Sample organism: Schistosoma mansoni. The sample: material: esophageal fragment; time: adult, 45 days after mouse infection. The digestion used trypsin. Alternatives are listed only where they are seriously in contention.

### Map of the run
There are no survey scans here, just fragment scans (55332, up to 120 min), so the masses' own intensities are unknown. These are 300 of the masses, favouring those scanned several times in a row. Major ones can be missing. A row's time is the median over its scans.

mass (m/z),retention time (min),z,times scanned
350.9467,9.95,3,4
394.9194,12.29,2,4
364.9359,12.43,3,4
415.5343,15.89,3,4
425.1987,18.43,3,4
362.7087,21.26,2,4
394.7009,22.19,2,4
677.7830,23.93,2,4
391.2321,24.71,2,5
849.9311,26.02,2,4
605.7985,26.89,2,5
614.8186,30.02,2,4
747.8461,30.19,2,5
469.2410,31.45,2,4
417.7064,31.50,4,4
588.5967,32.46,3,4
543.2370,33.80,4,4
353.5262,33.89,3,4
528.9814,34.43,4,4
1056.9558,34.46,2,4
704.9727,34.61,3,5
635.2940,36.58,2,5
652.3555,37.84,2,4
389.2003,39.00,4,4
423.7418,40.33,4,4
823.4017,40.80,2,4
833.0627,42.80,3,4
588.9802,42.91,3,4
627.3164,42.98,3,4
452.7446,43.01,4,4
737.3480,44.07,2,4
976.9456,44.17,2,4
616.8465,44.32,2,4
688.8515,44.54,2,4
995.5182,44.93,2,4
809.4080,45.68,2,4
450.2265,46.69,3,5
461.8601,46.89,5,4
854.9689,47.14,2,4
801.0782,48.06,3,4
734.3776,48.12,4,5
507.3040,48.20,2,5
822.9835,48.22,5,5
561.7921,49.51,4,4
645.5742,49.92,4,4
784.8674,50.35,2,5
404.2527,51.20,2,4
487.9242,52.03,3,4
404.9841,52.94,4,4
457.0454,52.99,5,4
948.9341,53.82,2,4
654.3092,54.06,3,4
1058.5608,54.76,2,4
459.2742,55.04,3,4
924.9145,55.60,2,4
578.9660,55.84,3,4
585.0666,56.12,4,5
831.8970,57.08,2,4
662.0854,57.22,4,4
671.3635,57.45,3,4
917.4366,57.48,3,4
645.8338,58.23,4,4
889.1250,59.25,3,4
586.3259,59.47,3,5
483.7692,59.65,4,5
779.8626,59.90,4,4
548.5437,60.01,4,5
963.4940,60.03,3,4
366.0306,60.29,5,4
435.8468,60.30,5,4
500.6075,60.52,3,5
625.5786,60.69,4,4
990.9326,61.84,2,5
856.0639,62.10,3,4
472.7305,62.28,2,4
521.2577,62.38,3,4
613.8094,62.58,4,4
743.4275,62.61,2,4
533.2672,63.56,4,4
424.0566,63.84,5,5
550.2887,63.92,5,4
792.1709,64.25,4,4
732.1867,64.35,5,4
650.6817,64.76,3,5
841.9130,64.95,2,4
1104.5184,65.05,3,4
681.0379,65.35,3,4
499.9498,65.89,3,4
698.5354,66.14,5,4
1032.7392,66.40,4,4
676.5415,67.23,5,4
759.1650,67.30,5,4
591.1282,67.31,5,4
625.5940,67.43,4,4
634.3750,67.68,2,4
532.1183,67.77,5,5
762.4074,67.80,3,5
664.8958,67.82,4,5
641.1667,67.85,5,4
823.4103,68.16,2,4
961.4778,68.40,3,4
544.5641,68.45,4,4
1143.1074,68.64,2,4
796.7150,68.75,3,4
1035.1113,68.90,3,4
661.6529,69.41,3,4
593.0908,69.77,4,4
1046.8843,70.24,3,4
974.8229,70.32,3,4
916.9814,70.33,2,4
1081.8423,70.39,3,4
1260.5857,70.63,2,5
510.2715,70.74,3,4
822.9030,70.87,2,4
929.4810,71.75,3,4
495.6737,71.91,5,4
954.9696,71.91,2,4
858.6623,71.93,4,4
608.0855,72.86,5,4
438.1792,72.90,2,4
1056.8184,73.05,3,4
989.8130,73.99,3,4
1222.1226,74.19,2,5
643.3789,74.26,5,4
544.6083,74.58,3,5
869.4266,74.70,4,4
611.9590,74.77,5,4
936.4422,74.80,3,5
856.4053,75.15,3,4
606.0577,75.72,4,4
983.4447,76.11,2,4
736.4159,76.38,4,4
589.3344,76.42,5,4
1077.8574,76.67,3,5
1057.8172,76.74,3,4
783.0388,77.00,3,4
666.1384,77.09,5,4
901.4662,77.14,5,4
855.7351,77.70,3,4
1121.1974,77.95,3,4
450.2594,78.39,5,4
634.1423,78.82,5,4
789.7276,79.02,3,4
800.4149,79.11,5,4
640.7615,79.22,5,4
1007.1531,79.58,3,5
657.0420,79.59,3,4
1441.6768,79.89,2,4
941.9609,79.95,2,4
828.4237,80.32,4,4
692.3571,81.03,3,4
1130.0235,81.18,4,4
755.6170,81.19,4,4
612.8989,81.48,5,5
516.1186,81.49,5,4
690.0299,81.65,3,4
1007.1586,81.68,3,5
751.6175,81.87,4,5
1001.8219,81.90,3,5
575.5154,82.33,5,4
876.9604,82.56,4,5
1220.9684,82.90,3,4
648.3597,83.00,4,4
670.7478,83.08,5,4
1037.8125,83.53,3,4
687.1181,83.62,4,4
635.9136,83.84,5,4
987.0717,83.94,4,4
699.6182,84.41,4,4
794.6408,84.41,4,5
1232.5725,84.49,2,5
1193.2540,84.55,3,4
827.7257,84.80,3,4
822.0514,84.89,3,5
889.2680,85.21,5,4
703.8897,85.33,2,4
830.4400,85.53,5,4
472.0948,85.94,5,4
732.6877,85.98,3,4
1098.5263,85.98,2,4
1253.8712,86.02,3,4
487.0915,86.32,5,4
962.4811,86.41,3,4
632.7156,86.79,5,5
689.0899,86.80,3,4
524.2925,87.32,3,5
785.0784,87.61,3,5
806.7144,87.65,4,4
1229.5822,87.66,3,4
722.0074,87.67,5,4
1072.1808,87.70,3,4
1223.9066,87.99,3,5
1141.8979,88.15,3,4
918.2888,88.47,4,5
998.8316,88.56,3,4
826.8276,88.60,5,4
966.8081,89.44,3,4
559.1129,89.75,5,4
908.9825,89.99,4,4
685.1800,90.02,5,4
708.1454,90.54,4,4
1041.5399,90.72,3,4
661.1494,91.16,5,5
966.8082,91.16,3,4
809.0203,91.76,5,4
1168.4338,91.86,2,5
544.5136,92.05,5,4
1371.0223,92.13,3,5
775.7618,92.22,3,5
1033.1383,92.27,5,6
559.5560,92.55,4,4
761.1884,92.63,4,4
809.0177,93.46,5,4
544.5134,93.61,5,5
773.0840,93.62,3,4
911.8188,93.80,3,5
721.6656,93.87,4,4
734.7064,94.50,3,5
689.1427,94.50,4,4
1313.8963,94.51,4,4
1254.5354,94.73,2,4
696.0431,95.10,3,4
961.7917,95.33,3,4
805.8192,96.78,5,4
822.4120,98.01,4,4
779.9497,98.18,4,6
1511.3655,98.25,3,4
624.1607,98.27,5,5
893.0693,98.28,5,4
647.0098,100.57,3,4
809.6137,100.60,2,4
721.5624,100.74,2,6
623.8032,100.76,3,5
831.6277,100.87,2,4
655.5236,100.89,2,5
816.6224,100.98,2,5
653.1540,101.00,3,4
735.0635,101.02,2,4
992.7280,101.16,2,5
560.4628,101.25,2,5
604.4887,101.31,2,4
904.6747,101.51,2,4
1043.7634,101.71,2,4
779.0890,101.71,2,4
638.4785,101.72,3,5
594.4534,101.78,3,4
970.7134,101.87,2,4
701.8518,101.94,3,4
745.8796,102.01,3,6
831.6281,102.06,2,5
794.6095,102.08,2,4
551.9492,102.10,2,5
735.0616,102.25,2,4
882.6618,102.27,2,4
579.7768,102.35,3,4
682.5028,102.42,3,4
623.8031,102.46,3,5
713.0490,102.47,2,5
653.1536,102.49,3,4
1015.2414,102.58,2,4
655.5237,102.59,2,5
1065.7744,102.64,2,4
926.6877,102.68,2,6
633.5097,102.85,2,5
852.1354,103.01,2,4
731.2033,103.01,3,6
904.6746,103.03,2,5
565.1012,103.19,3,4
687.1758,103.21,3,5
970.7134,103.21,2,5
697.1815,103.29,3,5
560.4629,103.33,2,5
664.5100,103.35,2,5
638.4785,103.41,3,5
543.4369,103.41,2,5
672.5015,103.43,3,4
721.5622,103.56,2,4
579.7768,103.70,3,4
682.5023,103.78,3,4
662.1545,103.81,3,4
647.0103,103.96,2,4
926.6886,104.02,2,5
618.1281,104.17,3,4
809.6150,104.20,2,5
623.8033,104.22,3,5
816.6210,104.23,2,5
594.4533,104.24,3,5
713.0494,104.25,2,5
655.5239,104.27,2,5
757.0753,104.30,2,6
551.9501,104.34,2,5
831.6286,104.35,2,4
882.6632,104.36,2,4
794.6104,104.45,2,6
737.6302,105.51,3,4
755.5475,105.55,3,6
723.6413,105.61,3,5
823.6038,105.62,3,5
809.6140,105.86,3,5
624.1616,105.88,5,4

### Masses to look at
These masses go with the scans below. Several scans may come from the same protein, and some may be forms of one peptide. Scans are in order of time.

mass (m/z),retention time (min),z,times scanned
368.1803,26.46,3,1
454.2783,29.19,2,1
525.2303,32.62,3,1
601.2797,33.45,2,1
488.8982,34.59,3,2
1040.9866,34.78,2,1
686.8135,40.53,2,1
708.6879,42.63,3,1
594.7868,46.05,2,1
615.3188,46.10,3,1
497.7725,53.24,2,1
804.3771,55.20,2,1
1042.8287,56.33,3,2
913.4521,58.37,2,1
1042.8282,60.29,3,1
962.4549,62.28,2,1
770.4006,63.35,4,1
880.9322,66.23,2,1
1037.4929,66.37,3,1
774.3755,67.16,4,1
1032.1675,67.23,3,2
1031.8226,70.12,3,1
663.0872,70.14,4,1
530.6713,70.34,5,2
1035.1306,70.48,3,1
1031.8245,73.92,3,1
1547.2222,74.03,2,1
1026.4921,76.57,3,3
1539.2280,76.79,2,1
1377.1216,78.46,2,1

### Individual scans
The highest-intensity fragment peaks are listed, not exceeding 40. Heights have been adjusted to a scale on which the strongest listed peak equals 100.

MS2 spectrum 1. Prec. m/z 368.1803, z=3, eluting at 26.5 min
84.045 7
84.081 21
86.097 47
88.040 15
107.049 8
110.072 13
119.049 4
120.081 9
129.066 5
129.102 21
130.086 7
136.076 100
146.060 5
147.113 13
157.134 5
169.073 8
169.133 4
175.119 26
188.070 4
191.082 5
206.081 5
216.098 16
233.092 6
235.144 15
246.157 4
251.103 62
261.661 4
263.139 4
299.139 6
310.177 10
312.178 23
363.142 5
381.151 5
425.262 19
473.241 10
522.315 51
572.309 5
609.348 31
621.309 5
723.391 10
Peptide: DYTNSPLHR
Confidence: confident
From: Polypyrimidine tract binding protein, putative (A0A3Q0KMW9)
Ions assigned: 86.097 -> L/I immonium | 88.040 -> a1 | 110.072 -> H immonium | 136.076 -> Y immonium | 175.119 -> y1 | 216.098 -> int TN | 251.103 -> a2 | 261.661 -> y4²⁺ | 312.178 -> y2 | 425.262 -> y3 | 522.315 -> y4 | 609.348 -> y5 | 723.391 -> y6

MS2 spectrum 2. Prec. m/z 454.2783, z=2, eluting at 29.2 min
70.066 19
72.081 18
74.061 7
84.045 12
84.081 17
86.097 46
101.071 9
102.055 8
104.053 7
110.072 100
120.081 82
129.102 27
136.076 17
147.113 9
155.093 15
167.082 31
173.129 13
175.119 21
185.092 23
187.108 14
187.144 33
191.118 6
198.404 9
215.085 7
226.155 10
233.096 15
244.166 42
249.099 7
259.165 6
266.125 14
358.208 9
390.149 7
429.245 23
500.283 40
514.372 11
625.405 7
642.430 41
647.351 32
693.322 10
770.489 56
Peptide: HQQLLLR
Confidence: confident
From: Synaptotagmin (A0A5K4F5I0)
Ions assigned: 84.045 -> Q-NH3 immonium | 86.097 -> L/I immonium | 101.071 -> Q immonium | 110.072 -> H immonium | 175.119 -> y1 | 249.099 -> b2-NH3 | 266.125 -> b2 | 514.372 -> y4 | 625.405 -> y5-NH3 | 642.430 -> y5 | 770.489 -> y6

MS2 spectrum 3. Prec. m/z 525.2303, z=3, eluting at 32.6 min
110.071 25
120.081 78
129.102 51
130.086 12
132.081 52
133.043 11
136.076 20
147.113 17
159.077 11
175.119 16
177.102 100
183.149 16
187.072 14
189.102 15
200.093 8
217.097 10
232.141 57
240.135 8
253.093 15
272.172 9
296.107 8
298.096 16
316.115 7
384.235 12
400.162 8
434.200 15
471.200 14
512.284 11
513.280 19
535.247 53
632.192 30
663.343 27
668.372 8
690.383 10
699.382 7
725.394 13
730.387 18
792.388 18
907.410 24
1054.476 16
Peptide: (cam)-FGEEFDEKTSDGR
Confidence: leaning
From: 14 kDa fatty acid-binding protein (P29498), if the peptide is right
Ions assigned: 120.081 -> F immonium | 159.077 -> int GE-CO | 175.119 -> y1 | 177.102 -> a1 | 187.072 -> int GE | 232.141 -> y2 | 316.115 -> int GEE | 434.200 -> y4 | 535.247 -> y5 | 663.343 -> y6 | 792.388 -> y7 | 907.410 -> y8 | 1054.476 -> y9

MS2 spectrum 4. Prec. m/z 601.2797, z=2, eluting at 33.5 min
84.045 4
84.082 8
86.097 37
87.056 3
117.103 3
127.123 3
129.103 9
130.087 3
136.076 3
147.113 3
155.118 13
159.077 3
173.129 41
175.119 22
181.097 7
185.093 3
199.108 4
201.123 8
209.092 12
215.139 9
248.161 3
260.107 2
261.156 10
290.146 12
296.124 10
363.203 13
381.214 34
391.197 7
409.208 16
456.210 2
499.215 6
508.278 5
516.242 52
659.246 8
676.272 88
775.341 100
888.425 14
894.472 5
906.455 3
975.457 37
Peptide: EPSIVC(cam)PEDR
Confidence: confident
From: Secreted protein (G4VKA4)
Ions assigned: 84.045 -> E-H2O immonium | 86.097 -> L/I immonium | 173.129 -> int SI-CO | 175.119 -> y1 | 185.093 -> int PS | 199.108 -> a2 | 201.123 -> int SI | 209.092 -> b2-H2O | 260.107 -> int VC(cam) | 290.146 -> y2 | 296.124 -> b3-H2O | 409.208 -> b4-H2O | 499.215 -> y4-NH3 | 508.278 -> b5-H2O | 516.242 -> y4 | 659.246 -> y5-NH3 | 676.272 -> y5 | 775.341 -> y6 | 888.425 -> y7 | 975.457 -> y8

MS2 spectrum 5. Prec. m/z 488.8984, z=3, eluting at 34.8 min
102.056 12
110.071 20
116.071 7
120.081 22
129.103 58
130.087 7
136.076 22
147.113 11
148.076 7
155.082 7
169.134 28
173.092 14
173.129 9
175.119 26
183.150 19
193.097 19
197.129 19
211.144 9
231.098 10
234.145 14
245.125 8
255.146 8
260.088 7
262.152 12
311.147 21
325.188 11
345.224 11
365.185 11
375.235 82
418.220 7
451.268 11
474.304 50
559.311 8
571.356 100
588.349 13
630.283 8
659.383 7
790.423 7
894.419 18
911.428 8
Peptide: LSESHNFDAVMSK
Confidence: fairly confident
From: 14 kDa fatty acid-binding protein (P29498)
Ions assigned: 102.056 -> E immonium | 110.071 -> H immonium | 120.081 -> F immonium | 129.103 -> y1-H2O | 130.087 -> y1-NH3 | 147.113 -> y1 | 173.129 -> a2 | 234.145 -> y2 | 365.185 -> y3 | 894.419 -> y8-NH3 | 911.428 -> y8

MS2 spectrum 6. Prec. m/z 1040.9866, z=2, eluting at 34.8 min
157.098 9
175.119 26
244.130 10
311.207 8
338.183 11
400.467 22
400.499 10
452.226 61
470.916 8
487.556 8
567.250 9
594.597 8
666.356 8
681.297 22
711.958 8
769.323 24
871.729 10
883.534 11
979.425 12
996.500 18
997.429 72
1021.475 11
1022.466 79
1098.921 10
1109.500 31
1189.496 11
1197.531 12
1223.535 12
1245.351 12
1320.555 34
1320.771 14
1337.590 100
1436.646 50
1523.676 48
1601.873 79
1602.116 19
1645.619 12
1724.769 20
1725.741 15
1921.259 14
Peptide: VGSINSSVNNSNNLNDNYR
Confidence: confident
From: WH2 domain-containing protein (A0A5K4EZQ8)
Ions assigned: 157.098 -> b2 | 175.119 -> y1 | 244.130 -> b3 | 338.183 -> y2 | 452.226 -> y3 | 567.250 -> y4 | 681.297 -> y5 | 1022.466 -> y8 | 1109.500 -> y9 | 1223.535 -> y10 | 1320.555 -> y11-NH3 | 1337.590 -> y11 | 1436.646 -> y12 | 1523.676 -> y13 | 1724.769 -> y15

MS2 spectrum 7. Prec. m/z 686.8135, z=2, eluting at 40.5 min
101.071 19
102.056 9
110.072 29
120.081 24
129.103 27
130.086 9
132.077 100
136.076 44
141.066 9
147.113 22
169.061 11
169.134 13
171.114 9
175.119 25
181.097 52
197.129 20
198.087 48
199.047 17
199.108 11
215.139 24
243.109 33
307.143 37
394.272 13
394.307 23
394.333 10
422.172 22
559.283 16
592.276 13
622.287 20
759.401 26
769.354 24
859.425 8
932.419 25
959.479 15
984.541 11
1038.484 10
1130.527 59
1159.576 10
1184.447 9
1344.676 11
Peptide: none found

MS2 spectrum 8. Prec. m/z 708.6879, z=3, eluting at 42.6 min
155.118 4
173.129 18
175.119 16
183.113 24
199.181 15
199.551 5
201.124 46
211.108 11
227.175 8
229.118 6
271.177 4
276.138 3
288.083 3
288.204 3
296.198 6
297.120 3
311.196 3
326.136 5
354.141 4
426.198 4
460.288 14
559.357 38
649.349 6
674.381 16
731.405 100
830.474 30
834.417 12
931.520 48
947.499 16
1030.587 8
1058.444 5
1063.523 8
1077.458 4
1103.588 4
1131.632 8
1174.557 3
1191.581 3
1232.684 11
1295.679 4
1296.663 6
Peptide: EVDGDTM(ox)KTTVTVGDVTAIR
Confidence: confident
From: 14 kDa fatty acid-binding protein (P29498)
Ions assigned: 175.119 -> y1 | 201.124 -> a2 | 211.108 -> b2-H2O | 229.118 -> b2 | 271.177 -> y2-NH3 | 276.138 -> int M(ox)K | 288.083 -> int DGD | 288.204 -> y2 | 326.136 -> b3-H2O | 460.288 -> y4 | 559.357 -> y5 | 674.381 -> y6 | 731.405 -> y7 | 830.474 -> y8 | 931.520 -> y9 | 1030.587 -> y10 | 1131.632 -> y11 | 1232.684 -> y12

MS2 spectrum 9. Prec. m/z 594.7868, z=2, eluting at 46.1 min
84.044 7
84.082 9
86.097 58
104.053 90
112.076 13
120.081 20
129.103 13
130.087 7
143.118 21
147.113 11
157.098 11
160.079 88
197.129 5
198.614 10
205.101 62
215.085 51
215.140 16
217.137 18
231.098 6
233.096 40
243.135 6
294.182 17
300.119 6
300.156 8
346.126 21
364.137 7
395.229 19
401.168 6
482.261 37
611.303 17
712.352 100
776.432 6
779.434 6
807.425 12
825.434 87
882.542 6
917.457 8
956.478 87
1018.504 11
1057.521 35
Peptide: MTMLTESTFK
Confidence: confident
From: 14 kDa fatty acid-binding protein (P29498)
Ions assigned: 84.044 -> E-H2O immonium | 84.082 -> K-NH3 immonium | 86.097 -> L/I immonium | 104.053 -> M immonium | 120.081 -> F immonium | 129.103 -> y1-H2O | 130.087 -> y1-NH3 | 147.113 -> y1 | 197.129 -> int LT-H2O | 205.101 -> a2 | 215.085 -> b2-H2O | 215.140 -> int LT | 231.098 -> int TE | 233.096 -> b2 | 294.182 -> y2 | 346.126 -> b3-H2O | 364.137 -> b3 | 395.229 -> y3 | 482.261 -> y4 | 611.303 -> y5 | 712.352 -> y6 | 807.425 -> y7-H2O | 825.434 -> y7 | 956.478 -> y8 | 1057.521 -> y9

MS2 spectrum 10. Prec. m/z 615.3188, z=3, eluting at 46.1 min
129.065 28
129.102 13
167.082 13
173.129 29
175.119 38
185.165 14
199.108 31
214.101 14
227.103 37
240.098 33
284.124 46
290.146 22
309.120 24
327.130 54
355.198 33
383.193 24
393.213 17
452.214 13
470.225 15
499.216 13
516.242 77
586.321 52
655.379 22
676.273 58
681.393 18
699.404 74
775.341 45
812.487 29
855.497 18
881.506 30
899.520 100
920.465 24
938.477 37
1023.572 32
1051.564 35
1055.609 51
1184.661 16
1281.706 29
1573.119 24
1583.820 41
Peptide: QMILREPSIVC(cam)PEDR as its M+1 isotope
Confidence: fairly confident
From: Secreted protein (G4VKA4)
Ions assigned: 175.119 -> y1 | 290.146 -> y2 | 499.216 -> y4-NH3 | 516.242 -> y4 | 676.273 -> y5 | 775.341 -> y6 | 938.477 -> b8-NH3 | 1051.564 -> b9-NH3 | 1583.820 -> y13

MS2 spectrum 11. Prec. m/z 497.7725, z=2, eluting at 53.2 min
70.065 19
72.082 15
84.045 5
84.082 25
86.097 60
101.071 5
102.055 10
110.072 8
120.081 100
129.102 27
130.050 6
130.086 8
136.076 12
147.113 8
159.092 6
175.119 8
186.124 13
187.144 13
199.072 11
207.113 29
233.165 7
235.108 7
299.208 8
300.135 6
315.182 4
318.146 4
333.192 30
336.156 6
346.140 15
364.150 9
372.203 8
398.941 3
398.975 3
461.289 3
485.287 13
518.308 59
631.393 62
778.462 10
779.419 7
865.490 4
Peptide: (ac)-SSFLGKWK
Confidence: confident
From: 14 kDa fatty acid-binding protein (P29498)
Ions assigned: 84.082 -> K-NH3 immonium | 86.097 -> L/I immonium | 102.055 -> a1 | 120.081 -> F immonium | 129.102 -> y1-H2O | 130.050 -> b1 | 130.086 -> y1-NH3 | 147.113 -> y1 | 159.092 -> W immonium | 186.124 -> int GK | 199.072 -> b2-H2O | 207.113 -> int SF-CO | 235.108 -> int SF | 299.208 -> int LGK | 315.182 -> y2-H2O | 333.192 -> y2 | 336.156 -> a3 | 346.140 -> b3-H2O | 364.150 -> b3 | 372.203 -> int GKW | 461.289 -> y3 | 485.287 -> int LGKW | 518.308 -> y4 | 631.393 -> y5 | 778.462 -> y6 | 865.490 -> y7

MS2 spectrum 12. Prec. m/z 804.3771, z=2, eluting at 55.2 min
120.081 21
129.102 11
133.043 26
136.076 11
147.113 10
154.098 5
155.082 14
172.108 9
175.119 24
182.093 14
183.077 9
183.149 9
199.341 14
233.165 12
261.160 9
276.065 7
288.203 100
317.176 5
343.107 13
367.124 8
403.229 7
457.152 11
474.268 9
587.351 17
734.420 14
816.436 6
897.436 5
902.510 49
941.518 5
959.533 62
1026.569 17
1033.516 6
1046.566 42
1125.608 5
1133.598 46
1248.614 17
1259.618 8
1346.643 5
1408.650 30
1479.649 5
Peptide: QAC(cam)DSSGPAFLADIR
Confidence: confident
From: WH2 domain-containing protein (A0A5K4EZQ8)
Ions assigned: 120.081 -> F immonium | 133.043 -> C(cam) immonium | 155.082 -> int GP | 172.108 -> a2 | 175.119 -> y1 | 182.093 -> b2-H2O | 183.077 -> b2-NH3 | 233.165 -> int FL-CO | 261.160 -> int FL | 276.065 -> int C(cam)D | 288.203 -> y2 | 343.107 -> b3-NH3 | 403.229 -> y3 | 457.152 -> b4-H2O | 474.268 -> y4 | 587.351 -> y5 | 734.420 -> y6 | 902.510 -> y8 | 941.518 -> y9-H2O | 959.533 -> y9 | 1046.566 -> y10 | 1133.598 -> y11 | 1248.614 -> y12 | 1408.650 -> y13

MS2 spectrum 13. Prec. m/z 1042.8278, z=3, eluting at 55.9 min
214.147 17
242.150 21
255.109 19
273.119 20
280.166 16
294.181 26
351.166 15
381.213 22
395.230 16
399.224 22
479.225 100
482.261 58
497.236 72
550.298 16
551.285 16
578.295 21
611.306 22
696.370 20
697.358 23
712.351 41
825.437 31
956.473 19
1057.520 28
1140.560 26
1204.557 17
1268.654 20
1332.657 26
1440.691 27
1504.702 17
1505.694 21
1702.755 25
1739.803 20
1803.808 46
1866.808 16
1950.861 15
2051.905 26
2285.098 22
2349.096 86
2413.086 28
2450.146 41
Relative to scan 9, this peptide measures about 1937.90 Da heavier. Recurring here: that scan's y2, y3, y4, y5, y6, y7, y8 and y9.
Peptide: QIGNTVTPTVTFTM(ox)DGDKM(ox)TMLTESTFK
Confidence: fairly confident
From: 14 kDa fatty acid-binding protein (P29498)
Ions assigned: 242.150 -> b2 | 255.109 -> int GNT-H2O | 273.119 -> int GNT | 294.181 -> y2 | 395.230 -> y3 | 399.224 -> int TVTP | 482.261 -> y4 | 497.236 -> b5-NH3 | 611.306 -> y5 | 696.370 -> b7-H2O | 697.358 -> b7-NH3 | 712.351 -> y6 | 825.437 -> y7 | 956.473 -> y8 | 1057.520 -> y9 | 1140.560 -> y10-CH4SO | 1204.557 -> y10 | 1268.654 -> y11-CH4SO | 1332.657 -> y11 | 1504.702 -> y13 | 1505.694 -> y13 iso1 | 1702.755 -> y15-CH4SO | 1803.808 -> y16-CH4SO | 2349.096 -> y21-CH4SO | 2413.086 -> y21 | 2450.146 -> y22-CH4SO

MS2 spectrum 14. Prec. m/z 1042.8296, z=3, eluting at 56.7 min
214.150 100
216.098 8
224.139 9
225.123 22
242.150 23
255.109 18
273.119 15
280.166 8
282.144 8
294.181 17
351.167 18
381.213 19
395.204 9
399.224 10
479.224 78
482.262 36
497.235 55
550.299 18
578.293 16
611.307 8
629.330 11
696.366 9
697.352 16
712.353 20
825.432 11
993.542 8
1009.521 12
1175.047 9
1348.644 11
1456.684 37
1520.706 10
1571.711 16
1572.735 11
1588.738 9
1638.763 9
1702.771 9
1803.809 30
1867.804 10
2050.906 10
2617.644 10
The same precursor as scan 13. A modification may sit on another residue here, which would move the fragments between the two sites. Shared peaks include that scan's b2, y2, y4, y5, y6 and y7.
Peptide: QIGNTVTPTVTFTMDGDKM(ox)TM(ox)LTESTFK
Confidence: fairly confident
From: 14 kDa fatty acid-binding protein (P29498)
Ions assigned: 224.139 -> b2-H2O | 225.123 -> b2-NH3 | 242.150 -> b2 | 255.109 -> int GNT-H2O | 273.119 -> int GNT | 282.144 -> b3-NH3 | 294.181 -> y2 | 395.204 -> b4-H2O | 399.224 -> int TVTP | 482.262 -> y4 | 497.235 -> b5-NH3 | 611.307 -> y5 | 696.366 -> b7-H2O | 697.352 -> b7-NH3 | 712.353 -> y6 | 825.432 -> y7 | 993.542 -> b10-H2O | 1009.521 -> y9-CH4SO | 1348.644 -> y11 | 1520.706 -> y13 | 1588.738 -> b15-H2O | 1702.771 -> y15-CH4SO | 1803.809 -> y16-CH4SO | 1867.804 -> y16

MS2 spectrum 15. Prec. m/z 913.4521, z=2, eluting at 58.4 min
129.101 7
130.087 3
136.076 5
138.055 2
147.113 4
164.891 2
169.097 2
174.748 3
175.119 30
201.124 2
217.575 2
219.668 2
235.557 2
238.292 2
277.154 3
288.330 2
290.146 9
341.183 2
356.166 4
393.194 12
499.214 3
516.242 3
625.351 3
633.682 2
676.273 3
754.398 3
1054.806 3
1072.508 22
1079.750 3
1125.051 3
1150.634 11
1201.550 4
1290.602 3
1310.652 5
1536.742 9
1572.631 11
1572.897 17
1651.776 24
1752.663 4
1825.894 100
Compared with scan 4, the neutral mass is about 624.34 Da heavier. Shared peaks include that scan's y1, y2, y4 and y5.
Peptide: (pyro)-QMILREPSIVC(cam)PEDR
Confidence: confident
From: Secreted protein (G4VKA4)
Ions assigned: 175.119 -> y1 | 290.146 -> y2 | 356.166 -> b3 | 499.214 -> y4-NH3 | 516.242 -> y4 | 625.351 -> b5 | 676.273 -> y5 | 754.398 -> b6 | 1072.508 -> y9 | 1150.634 -> b10 | 1201.550 -> y10 | 1310.652 -> b11 | 1536.742 -> b13 | 1651.776 -> b14 | 1825.894 -> parent

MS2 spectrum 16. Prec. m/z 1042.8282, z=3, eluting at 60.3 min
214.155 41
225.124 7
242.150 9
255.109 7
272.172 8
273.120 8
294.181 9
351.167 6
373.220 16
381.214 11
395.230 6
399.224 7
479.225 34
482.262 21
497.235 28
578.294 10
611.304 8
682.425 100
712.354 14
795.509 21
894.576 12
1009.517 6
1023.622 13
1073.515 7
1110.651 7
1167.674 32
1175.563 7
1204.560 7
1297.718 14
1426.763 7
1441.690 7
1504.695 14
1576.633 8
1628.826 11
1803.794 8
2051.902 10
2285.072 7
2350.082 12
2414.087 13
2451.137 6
Same precursor as scan 13, but 4 min later. A modification may sit on another residue here, which would move the fragments between the two sites. Recurring here: scan 13's b2, y2, y3, y4, y5, y6, y10 and y13.
Peptide: QIGNTVTPTVTFTM(ox)DGDKMTM(ox)LTESTFK
Confidence: fairly confident
Not ruled out: QIGNTVTPTVTFTM(ox)DGDKM(ox)TMLTESTFK (doubtful)
From: 14 kDa fatty acid-binding protein (P29498)
Ions assigned for the leading candidate: 214.155 -> a2 | 225.124 -> b2-NH3 | 242.150 -> b2 | 255.109 -> int GNT-H2O | 273.120 -> int GNT | 294.181 -> y2 | 395.230 -> y3 | 399.224 -> int TVTP | 482.262 -> y4 | 497.235 -> b5-NH3 | 611.304 -> y5 | 712.354 -> y6 | 1009.517 -> y9-CH4SO | 1073.515 -> y9 | 1204.560 -> y10 | 1504.695 -> y13

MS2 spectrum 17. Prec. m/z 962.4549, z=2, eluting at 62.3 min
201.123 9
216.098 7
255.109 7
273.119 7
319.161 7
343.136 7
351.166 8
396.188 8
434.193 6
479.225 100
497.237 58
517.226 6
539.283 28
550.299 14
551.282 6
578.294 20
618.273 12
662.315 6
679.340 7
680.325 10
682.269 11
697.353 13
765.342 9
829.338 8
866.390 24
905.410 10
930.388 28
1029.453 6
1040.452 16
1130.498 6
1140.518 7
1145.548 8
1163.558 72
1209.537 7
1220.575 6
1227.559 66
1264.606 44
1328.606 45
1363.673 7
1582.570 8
Peptide: (pyro)-QIGNTVTPTVTFTM(ox)DGDK
Confidence: confident
From: 14 kDa fatty acid-binding protein (P29498)
Ions assigned: 201.123 -> int TV | 216.098 -> int NT | 255.109 -> int GNT-H2O | 273.119 -> int GNT | 319.161 -> y3 | 396.188 -> b4 | 434.193 -> y4 | 479.225 -> b5-H2O | 497.237 -> b5 | 517.226 -> y5-CH4SO | 578.294 -> b6-H2O | 618.273 -> y6-CH4SO | 679.340 -> b7-H2O | 680.325 -> b7-NH3 | 682.269 -> y6 | 697.353 -> b7 | 765.342 -> y7-CH4SO | 829.338 -> y7 | 866.390 -> y8-CH4SO | 930.388 -> y8 | 1029.453 -> y9 | 1130.498 -> y10 | 1163.558 -> y11-CH4SO | 1209.537 -> y11-H2O | 1227.559 -> y11 | 1264.606 -> y12-CH4SO | 1328.606 -> y12 | 1363.673 -> y13-CH4SO

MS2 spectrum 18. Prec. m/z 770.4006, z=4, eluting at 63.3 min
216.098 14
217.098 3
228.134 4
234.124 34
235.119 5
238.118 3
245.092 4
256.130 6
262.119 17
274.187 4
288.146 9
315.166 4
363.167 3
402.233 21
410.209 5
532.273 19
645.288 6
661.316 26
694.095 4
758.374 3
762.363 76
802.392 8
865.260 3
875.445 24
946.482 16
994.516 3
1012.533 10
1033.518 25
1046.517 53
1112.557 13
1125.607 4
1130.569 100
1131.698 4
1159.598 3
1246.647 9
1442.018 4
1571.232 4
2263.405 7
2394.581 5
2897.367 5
Peptide: NFTNIYAPNHVLHLSNIPSAITEEEVR
Confidence: fairly confident
From: Polypyrimidine tract binding protein, putative (A0A3Q0KMW9)
Ions assigned: 216.098 -> int TN | 228.134 -> int NI | 234.124 -> a2 | 238.118 -> int PSA-H2O | 245.092 -> b2-NH3 | 256.130 -> int PSA | 262.119 -> b2 | 274.187 -> y2 | 315.166 -> int LSN | 363.167 -> b3 | 532.273 -> y4 | 661.316 -> y5 | 762.363 -> y6 | 875.445 -> y7 | 946.482 -> y8 | 1033.518 -> y9 | 1112.557 -> y10-H2O | 1130.569 -> y10
Likely co-fragmented peptide: HPAPTFGDLSKLPFGDLDPTGK [z=3] - 235.119 -> b2 | 402.233 -> y4 | 802.392 -> y8 | 1046.517 -> y10 | 1159.598 -> y11

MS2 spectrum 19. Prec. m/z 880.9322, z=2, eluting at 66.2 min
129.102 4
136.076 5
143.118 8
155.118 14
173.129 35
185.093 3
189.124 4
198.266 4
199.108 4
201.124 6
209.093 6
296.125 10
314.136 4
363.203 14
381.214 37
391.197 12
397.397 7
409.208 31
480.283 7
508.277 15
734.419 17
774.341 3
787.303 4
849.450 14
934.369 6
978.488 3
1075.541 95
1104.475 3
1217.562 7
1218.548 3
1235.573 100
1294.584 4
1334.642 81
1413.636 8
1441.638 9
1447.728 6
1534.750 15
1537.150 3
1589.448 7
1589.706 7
Against scan 4, the neutral mass is about 559.30 Da heavier. Shifted by that mass: scan 4's y1 to 734.419 (y6 here), y2 to 849.450 (y7 here), y4 to 1075.541 (y9 here), y5 to 1235.573 (y10 here), y6 to 1334.642 (y11 here).
Peptide: EPSIVC(cam)PEDREFLGL
Confidence: confident
From: Secreted protein (G4VKA4)
Ions assigned: 173.129 -> int SI-CO | 185.093 -> int PS | 189.124 -> y2 | 199.108 -> a2 | 201.124 -> int SI | 209.093 -> b2-H2O | 296.125 -> b3-H2O | 314.136 -> b3 | 409.208 -> b4-H2O | 508.277 -> b5-H2O | 734.419 -> y6 | 774.341 -> int PEDREF | 849.450 -> y7 | 978.488 -> y8 | 1075.541 -> y9 | 1217.562 -> y10-H2O | 1218.548 -> y10-NH3 | 1235.573 -> y10 | 1294.584 -> b11-H2O | 1334.642 -> y11 | 1441.638 -> b12-H2O | 1447.728 -> y12 | 1534.750 -> y13

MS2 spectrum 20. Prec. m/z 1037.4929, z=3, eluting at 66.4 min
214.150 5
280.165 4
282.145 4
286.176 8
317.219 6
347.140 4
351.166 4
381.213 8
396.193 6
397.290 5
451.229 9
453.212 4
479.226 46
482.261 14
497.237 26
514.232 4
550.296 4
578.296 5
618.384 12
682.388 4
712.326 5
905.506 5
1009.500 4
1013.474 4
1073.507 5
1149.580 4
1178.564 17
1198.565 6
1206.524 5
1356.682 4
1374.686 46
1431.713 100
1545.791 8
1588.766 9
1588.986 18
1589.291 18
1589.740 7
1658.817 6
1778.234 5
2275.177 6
Peptide: QIGNTVTPTVTFTMDGDKMTM(ox)LTESTFK
Confidence: tentative
Not ruled out: QIGNTVTPTVTFTMDGDKM(ox)TMLTESTFK (doubtful)
From: 14 kDa fatty acid-binding protein (P29498), if the peptide is right
Ions assigned for the leading candidate: 282.145 -> b3-NH3 | 396.193 -> b4-NH3 | 482.261 -> y4 | 497.237 -> b5-NH3 | 1073.507 -> y9 | 1588.766 -> b15-H2O | 1589.740 -> b15-NH3
Likely co-fragmented peptide: LATMNLGPQDETWSTLGLK [z=2] - 286.176 -> b3 | 317.219 -> y3 | 618.384 -> y6 | 905.506 -> y8 | 1149.580 -> y10 | 1374.686 -> y12 | 1431.713 -> y13

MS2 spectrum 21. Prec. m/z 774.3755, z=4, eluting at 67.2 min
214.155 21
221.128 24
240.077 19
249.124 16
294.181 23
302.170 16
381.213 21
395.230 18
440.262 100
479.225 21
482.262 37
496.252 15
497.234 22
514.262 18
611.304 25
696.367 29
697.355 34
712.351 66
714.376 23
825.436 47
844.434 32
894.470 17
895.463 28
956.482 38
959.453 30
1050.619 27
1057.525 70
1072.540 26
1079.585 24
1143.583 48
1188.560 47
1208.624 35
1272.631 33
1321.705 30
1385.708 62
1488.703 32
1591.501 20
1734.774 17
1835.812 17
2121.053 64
Relative to scan 13, the neutral mass is about 31.99 Da lighter. Shared peaks include that scan's y2, y3, y4, y5, y6, y7, y8 and y9.
Peptide: QIGNTVTPTVTFTMDGDKMTMLTESTFK
Confidence: confident
From: 14 kDa fatty acid-binding protein (P29498)
Ions assigned: 214.155 -> a2 | 221.128 -> int TF-CO | 249.124 -> int TF | 294.181 -> y2 | 395.230 -> y3 | 482.262 -> y4 | 496.252 -> b5-H2O | 497.234 -> b5-NH3 | 514.262 -> b5 | 611.304 -> y5 | 696.367 -> b7-H2O | 697.355 -> b7-NH3 | 712.351 -> y6 | 714.376 -> b7 | 825.436 -> y7 | 894.470 -> b9-H2O | 956.482 -> y8 | 1057.525 -> y9 | 1188.560 -> y10 | 1488.703 -> y13 | 1734.774 -> y15 | 1835.812 -> y16
Likely co-fragmented peptide: TVTDTGFTLLEALDKM(ox)EPPAR [z=3] - 302.170 -> b3 | 440.262 -> y4 | 844.434 -> y7 | 1072.540 -> y9 | 1143.583 -> y10 | 1272.631 -> y11 | 1385.708 -> y12 | 2121.053 -> y19

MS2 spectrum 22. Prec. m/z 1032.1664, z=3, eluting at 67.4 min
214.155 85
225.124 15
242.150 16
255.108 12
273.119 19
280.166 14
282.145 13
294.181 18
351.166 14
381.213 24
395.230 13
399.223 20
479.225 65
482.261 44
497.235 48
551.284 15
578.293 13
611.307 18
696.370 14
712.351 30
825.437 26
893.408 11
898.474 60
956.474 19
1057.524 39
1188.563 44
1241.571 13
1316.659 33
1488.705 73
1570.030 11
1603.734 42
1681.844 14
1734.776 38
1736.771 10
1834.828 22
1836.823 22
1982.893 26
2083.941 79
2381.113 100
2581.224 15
The same neutral mass as scan 21, at another charge and at about the same time. Shared peaks include that scan's y5, y6, y7, y8, y9, y10, y13 and y15.
Peptide: QIGNTVTPTVTFTMDGDKMTMLTESTFK
Confidence: confident
From: 14 kDa fatty acid-binding protein (P29498)
Ions assigned: 214.155 -> a2 | 225.124 -> b2-NH3 | 242.150 -> b2 | 255.108 -> int GNT-H2O | 273.119 -> int GNT | 282.145 -> b3-NH3 | 294.181 -> y2 | 395.230 -> y3 | 399.223 -> int TVTP | 482.261 -> y4 | 497.235 -> b5-NH3 | 611.307 -> y5 | 696.370 -> b7-H2O | 712.351 -> y6 | 825.437 -> y7 | 956.474 -> y8 | 1057.524 -> y9 | 1188.563 -> y10 | 1241.571 -> y22²⁺ | 1316.659 -> y11 | 1488.705 -> y13 | 1603.734 -> y14 | 1734.776 -> y15 | 1982.893 -> y17 | 2083.941 -> y18 | 2381.113 -> y21 | 2581.224 -> y23

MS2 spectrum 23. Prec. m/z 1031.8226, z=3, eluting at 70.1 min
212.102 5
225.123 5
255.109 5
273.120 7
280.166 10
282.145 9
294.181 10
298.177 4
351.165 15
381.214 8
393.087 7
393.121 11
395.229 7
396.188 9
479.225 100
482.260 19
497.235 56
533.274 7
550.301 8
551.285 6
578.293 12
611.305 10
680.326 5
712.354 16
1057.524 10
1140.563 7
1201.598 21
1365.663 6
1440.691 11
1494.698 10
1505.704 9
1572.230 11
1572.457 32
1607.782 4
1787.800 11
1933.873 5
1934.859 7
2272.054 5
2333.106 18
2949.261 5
Peptide: (pyro)-QIGNTVTPTVTFTMDGDKM(ox)TMLTESTFK
Confidence: tentative
Not ruled out: (pyro)-QIGNTVTPTVTFTM(ox)DGDKMTMLTESTFK (tentative)
From: 14 kDa fatty acid-binding protein (P29498)
Ions assigned for the leading candidate: 225.123 -> b2 | 255.109 -> int GNT-H2O | 273.120 -> int GNT | 280.166 -> int VTP-H2O | 282.145 -> b3 | 294.181 -> y2 | 298.177 -> int VTP | 395.229 -> y3 | 396.188 -> b4 | 479.225 -> b5-H2O | 482.260 -> y4 | 497.235 -> b5 | 578.293 -> b6-H2O | 611.305 -> y5 | 680.326 -> b7-NH3 | 712.354 -> y6 | 1057.524 -> y9 | 1140.563 -> y10-CH4SO | 2333.106 -> y21-CH4SO

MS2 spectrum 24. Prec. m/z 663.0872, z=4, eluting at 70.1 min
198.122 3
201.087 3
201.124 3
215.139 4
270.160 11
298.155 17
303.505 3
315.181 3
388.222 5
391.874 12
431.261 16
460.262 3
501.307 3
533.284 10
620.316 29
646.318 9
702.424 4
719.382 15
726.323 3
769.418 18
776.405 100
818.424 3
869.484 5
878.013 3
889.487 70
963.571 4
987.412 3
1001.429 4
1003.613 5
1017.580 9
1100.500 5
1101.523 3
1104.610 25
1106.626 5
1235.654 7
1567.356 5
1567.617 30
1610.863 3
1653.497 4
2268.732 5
Peptide: WKLSESHNFDAVMSKLGVSWATR
Confidence: fairly confident
From: 14 kDa fatty acid-binding protein (P29498)
Ions assigned: 201.124 -> int LS | 298.155 -> b2-NH3 | 315.181 -> b2 | 533.284 -> y4 | 620.316 -> y5 | 719.382 -> y6 | 776.405 -> y7 | 889.487 -> y8 | 1017.580 -> y9 | 1104.610 -> y10 | 1235.654 -> y11

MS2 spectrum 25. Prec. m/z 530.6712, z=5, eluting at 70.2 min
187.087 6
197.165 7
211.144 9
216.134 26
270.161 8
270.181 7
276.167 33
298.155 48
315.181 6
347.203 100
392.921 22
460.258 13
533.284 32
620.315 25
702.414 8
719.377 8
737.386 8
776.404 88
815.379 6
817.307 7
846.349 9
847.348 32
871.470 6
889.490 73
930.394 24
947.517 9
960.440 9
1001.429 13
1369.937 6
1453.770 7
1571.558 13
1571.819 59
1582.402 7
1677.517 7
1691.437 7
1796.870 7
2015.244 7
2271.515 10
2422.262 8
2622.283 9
The same neutral mass as scan 24, at another charge and at about the same time. The peaks in common include scan 24's b2, y4, y5, y6, y7 and y8.
Peptide: WKLSESHNFDAVMSKLGVSWATR
Confidence: fairly confident
From: 14 kDa fatty acid-binding protein (P29498)
Ions assigned: 216.134 -> int SK | 270.181 -> int LGV | 276.167 -> y2 | 298.155 -> b2-NH3 | 315.181 -> b2 | 347.203 -> y3 | 460.258 -> int MSKL | 533.284 -> y4 | 620.315 -> y5 | 719.377 -> y6 | 776.404 -> y7 | 871.470 -> y8-H2O | 889.490 -> y8

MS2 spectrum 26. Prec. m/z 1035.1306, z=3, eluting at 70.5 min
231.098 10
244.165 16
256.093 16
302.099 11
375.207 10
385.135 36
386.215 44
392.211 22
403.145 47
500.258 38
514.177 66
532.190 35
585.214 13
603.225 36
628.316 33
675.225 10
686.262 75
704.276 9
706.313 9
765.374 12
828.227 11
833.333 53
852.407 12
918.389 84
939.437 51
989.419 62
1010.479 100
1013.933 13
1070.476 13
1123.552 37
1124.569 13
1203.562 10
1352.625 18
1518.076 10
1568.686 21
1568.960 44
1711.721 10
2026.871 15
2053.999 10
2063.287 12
Peptide: (ac)-SGDTEATFILSLDDDENDIASSHQNPNR
Confidence: confident
From: cAMP-dependent protein kinase (G4VLY7)
Ions assigned: 231.098 -> int TE | 302.099 -> b3 | 385.135 -> b4-H2O | 386.215 -> y3 | 403.145 -> b4 | 500.258 -> y4 | 514.177 -> b5-H2O | 532.190 -> b5 | 585.214 -> b6-H2O | 603.225 -> b6 | 628.316 -> y5 | 686.262 -> b7-H2O | 704.276 -> b7 | 765.374 -> y6 | 833.333 -> b8-H2O | 852.407 -> y7 | 939.437 -> y8 | 1010.479 -> y9 | 1013.933 -> y18²⁺ | 1070.476 -> y19²⁺ | 1123.552 -> y10 | 1352.625 -> y12 | 1711.721 -> y15 | 2026.871 -> y18

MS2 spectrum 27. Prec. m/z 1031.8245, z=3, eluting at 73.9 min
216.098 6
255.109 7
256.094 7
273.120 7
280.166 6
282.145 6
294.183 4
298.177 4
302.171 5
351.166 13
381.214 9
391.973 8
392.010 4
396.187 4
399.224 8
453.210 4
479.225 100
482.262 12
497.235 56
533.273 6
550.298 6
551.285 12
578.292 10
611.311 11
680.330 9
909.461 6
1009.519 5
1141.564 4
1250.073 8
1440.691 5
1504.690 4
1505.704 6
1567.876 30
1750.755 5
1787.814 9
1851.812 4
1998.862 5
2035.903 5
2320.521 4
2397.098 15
Relative to scan 13, this peptide measures about 33.01 Da lighter. Shared peaks include scan 13's y2, y4, y5 and y13.
Peptide: (pyro)-QIGNTVTPTVTFTMDGDKMTM(ox)LTESTFK
Confidence: tentative
Not ruled out: (pyro)-QIGNTVTPTVTFTMDGDKM(ox)TMLTESTFK (doubtful)
From: 14 kDa fatty acid-binding protein (P29498)
Ions assigned for the leading candidate: 216.098 -> int NT | 255.109 -> int GNT-H2O | 273.120 -> int GNT | 280.166 -> int VTP-H2O | 282.145 -> b3 | 294.183 -> y2 | 298.177 -> int VTP | 302.171 -> int TVT | 396.187 -> b4 | 399.224 -> int TVTP | 479.225 -> b5-H2O | 482.262 -> y4 | 497.235 -> b5 | 578.292 -> b6-H2O | 611.311 -> y5 | 680.330 -> b7-NH3 | 1009.519 -> y9-CH4SO | 1504.690 -> y13 | 1505.704 -> y13 iso1 | 1750.755 -> y15 | 1787.814 -> y16-CH4SO | 1851.812 -> y16 | 1998.862 -> y17 | 2397.098 -> y21

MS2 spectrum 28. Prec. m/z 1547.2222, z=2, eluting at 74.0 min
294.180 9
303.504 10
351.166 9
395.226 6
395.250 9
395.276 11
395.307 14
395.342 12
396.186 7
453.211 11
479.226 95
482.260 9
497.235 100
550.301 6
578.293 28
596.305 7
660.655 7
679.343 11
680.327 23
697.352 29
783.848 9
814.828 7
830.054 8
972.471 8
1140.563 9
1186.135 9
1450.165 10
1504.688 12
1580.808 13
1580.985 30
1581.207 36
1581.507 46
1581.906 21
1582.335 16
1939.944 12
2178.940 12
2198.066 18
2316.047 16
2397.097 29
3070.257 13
Against scan 13, the neutral mass is about 33.03 Da lighter. Shared peaks include scan 13's y2, y3, y4 and y13.
Peptide: (pyro)-QIGNTVTPTVTFTMDGDKMTM(ox)LTESTFK
Confidence: fairly confident
Not ruled out: (pyro)-QIGNTVTPTVTFTMDGDKM(ox)TMLTESTFK (doubtful)
From: 14 kDa fatty acid-binding protein (P29498)
Ions assigned for the leading candidate: 294.180 -> y2 | 395.226 -> y3 | 396.186 -> b4 | 479.226 -> b5-H2O | 482.260 -> y4 | 497.235 -> b5 | 578.293 -> b6-H2O | 596.305 -> b6 | 679.343 -> b7-H2O | 680.327 -> b7-NH3 | 697.352 -> b7 | 972.471 -> y8 | 1140.563 -> y10-CH4SO | 1504.688 -> y13 | 2397.097 -> y21

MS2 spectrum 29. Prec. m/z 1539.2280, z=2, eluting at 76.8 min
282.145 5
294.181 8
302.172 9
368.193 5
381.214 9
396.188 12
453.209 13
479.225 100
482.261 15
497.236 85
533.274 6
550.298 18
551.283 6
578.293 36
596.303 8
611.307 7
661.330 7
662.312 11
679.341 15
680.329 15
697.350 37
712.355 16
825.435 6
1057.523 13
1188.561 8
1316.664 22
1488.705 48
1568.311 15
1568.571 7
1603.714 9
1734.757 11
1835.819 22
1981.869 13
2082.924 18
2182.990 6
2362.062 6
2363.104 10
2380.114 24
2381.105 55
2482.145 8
Relative to scan 28, this peptide measures about 15.99 Da lighter. The peaks in common include that scan's b4, b5, b6, b7, y2 and y4. Moved by the same mass: scan 28's y13 to 1488.705, y21 to 2381.105.
Peptide: (pyro)-QIGNTVTPTVTFTMDGDKMTMLTESTFK
Confidence: confident
From: 14 kDa fatty acid-binding protein (P29498)
Ions assigned: 282.145 -> b3 | 294.181 -> y2 | 302.172 -> int TVT | 368.193 -> a4 | 396.188 -> b4 | 479.225 -> b5-H2O | 482.261 -> y4 | 497.236 -> b5 | 578.293 -> b6-H2O | 596.303 -> b6 | 611.307 -> y5 | 679.341 -> b7-H2O | 680.329 -> b7-NH3 | 697.350 -> b7 | 712.355 -> y6 | 825.435 -> y7 | 1057.523 -> y9 | 1188.561 -> y10 | 1316.664 -> y11 | 1488.705 -> y13 | 1734.757 -> y15 | 1835.819 -> y16 | 2182.990 -> y19 | 2363.104 -> y21-H2O | 2381.105 -> y21 | 2482.145 -> y22

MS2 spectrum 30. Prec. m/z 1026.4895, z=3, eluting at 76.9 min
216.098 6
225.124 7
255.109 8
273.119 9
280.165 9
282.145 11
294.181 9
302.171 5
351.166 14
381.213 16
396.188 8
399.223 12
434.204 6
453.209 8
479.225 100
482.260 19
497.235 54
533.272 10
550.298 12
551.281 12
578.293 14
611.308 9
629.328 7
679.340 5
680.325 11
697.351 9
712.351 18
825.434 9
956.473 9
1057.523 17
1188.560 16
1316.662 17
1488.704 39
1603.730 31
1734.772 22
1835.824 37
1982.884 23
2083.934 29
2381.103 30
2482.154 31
Same neutral mass as scan 29, at another charge and at about the same time. Shared peaks include that scan's y9, y10, y11, y13, y15, y16, y21 and y22.
Peptide: (pyro)-QIGNTVTPTVTFTMDGDKMTMLTESTFK
Confidence: confident
From: 14 kDa fatty acid-binding protein (P29498)
Ions assigned: 216.098 -> int NT | 225.124 -> b2 | 255.109 -> int GNT-H2O | 273.119 -> int GNT | 282.145 -> b3 | 294.181 -> y2 | 302.171 -> int TVT | 396.188 -> b4 | 399.223 -> int TVTP | 479.225 -> b5-H2O | 482.260 -> y4 | 497.235 -> b5 | 578.293 -> b6-H2O | 611.308 -> y5 | 679.340 -> b7-H2O | 680.325 -> b7-NH3 | 697.351 -> b7 | 712.351 -> y6 | 825.434 -> y7 | 956.473 -> y8 | 1057.523 -> y9 | 1188.560 -> y10 | 1316.662 -> y11 | 1488.704 -> y13 | 1603.730 -> y14 | 1734.772 -> y15 | 1835.824 -> y16 | 1982.884 -> y17 | 2083.934 -> y18 | 2381.103 -> y21 | 2482.154 -> y22

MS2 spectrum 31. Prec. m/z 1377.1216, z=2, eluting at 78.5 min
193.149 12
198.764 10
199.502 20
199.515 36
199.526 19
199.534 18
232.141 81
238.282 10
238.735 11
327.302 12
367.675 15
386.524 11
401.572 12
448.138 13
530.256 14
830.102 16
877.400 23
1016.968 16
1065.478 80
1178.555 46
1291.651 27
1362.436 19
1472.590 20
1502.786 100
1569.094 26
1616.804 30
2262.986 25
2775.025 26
Peptide: none found

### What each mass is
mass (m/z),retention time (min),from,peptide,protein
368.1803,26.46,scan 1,DYTNSPLHR,"Polypyrimidine tract binding protein, putative (A0A3Q0KMW9)"
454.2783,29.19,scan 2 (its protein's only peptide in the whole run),HQQLLLR,Synaptotagmin (A0A5K4F5I0) (rests on one peptide)
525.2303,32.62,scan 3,(cam)-FGEEFDEKTSDGR (uncertain),"14 kDa fatty acid-binding protein (P29498), if the peptide is right"
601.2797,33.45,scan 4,EPSIVC(cam)PEDR,Secreted protein (G4VKA4)
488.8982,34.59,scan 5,LSESHNFDAVMSK,14 kDa fatty acid-binding protein (P29498)
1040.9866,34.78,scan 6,VGSINSSVNNSNNLNDNYR,WH2 domain-containing protein (A0A5K4EZQ8)
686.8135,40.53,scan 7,unknown,-
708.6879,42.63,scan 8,EVDGDTM(ox)KTTVTVGDVTAIR,14 kDa fatty acid-binding protein (P29498)
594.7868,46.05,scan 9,MTMLTESTFK,14 kDa fatty acid-binding protein (P29498)
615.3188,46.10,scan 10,QMILREPSIVC(cam)PEDR as its M+1 isotope,Secreted protein (G4VKA4)
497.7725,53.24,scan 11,(ac)-SSFLGKWK,14 kDa fatty acid-binding protein (P29498)
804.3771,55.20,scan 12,QAC(cam)DSSGPAFLADIR,WH2 domain-containing protein (A0A5K4EZQ8)
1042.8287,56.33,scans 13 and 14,QIGNTVTPTVTFTM(ox)DGDKM(ox)TMLTESTFK,14 kDa fatty acid-binding protein (P29498)
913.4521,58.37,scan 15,(pyro)-QMILREPSIVC(cam)PEDR,Secreted protein (G4VKA4)
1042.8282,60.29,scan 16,QIGNTVTPTVTFTM(ox)DGDKMTM(ox)LTESTFK (site uncertain),14 kDa fatty acid-binding protein (P29498)
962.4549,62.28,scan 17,(pyro)-QIGNTVTPTVTFTM(ox)DGDK,14 kDa fatty acid-binding protein (P29498)
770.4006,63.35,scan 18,NFTNIYAPNHVLHLSNIPSAITEEEVR,"Polypyrimidine tract binding protein, putative (A0A3Q0KMW9)"
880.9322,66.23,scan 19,EPSIVC(cam)PEDREFLGL,Secreted protein (G4VKA4)
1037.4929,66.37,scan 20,QIGNTVTPTVTFTMDGDKMTM(ox)LTESTFK (uncertain),"14 kDa fatty acid-binding protein (P29498), if the peptide is right"
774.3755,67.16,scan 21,QIGNTVTPTVTFTMDGDKMTMLTESTFK,14 kDa fatty acid-binding protein (P29498)
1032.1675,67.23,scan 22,QIGNTVTPTVTFTMDGDKMTMLTESTFK,14 kDa fatty acid-binding protein (P29498)
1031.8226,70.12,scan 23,(pyro)-QIGNTVTPTVTFTMDGDKM(ox)TMLTESTFK (site uncertain),14 kDa fatty acid-binding protein (P29498)
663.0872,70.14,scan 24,WKLSESHNFDAVMSKLGVSWATR,14 kDa fatty acid-binding protein (P29498)
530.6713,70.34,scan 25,WKLSESHNFDAVMSKLGVSWATR,14 kDa fatty acid-binding protein (P29498)
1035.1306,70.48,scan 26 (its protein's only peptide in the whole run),(ac)-SGDTEATFILSLDDDENDIASSHQNPNR,cAMP-dependent protein kinase (G4VLY7) (rests on one peptide)
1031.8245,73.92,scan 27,(pyro)-QIGNTVTPTVTFTMDGDKMTM(ox)LTESTFK (site uncertain),14 kDa fatty acid-binding protein (P29498)
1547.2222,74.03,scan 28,(pyro)-QIGNTVTPTVTFTMDGDKMTM(ox)LTESTFK (site uncertain),14 kDa fatty acid-binding protein (P29498)
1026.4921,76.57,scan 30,(pyro)-QIGNTVTPTVTFTMDGDKMTMLTESTFK,14 kDa fatty acid-binding protein (P29498)
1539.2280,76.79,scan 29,(pyro)-QIGNTVTPTVTFTMDGDKMTMLTESTFK,14 kDa fatty acid-binding protein (P29498)
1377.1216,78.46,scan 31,unknown,-

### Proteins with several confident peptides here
- Scans 1 and 18: 2 peptides of Polypyrimidine tract binding protein, putative (A0A3Q0KMW9). These scans cover residues 501-509 and 517-543 of its 603 residues.
- Scans 4, 10, 15 and 19: 3 peptides of Secreted protein (G4VKA4). These scans cover residues 62-81 of its 81 residues.
- Scans 5, 8, 9, 11, 13, 14, 16, 17, 21, 22, 23, 24, 25, 27, 28, 29 and 30: 7 peptides of 14 kDa fatty acid-binding protein (P29498). These scans cover residues 2-58 and 108-127 of its 133 residues. Scans 3 and 20 may belong here too.
- Scans 6 and 12: 2 peptides of WH2 domain-containing protein (A0A5K4EZQ8). These scans cover residues 21-35 and 438-456 of its 471 residues.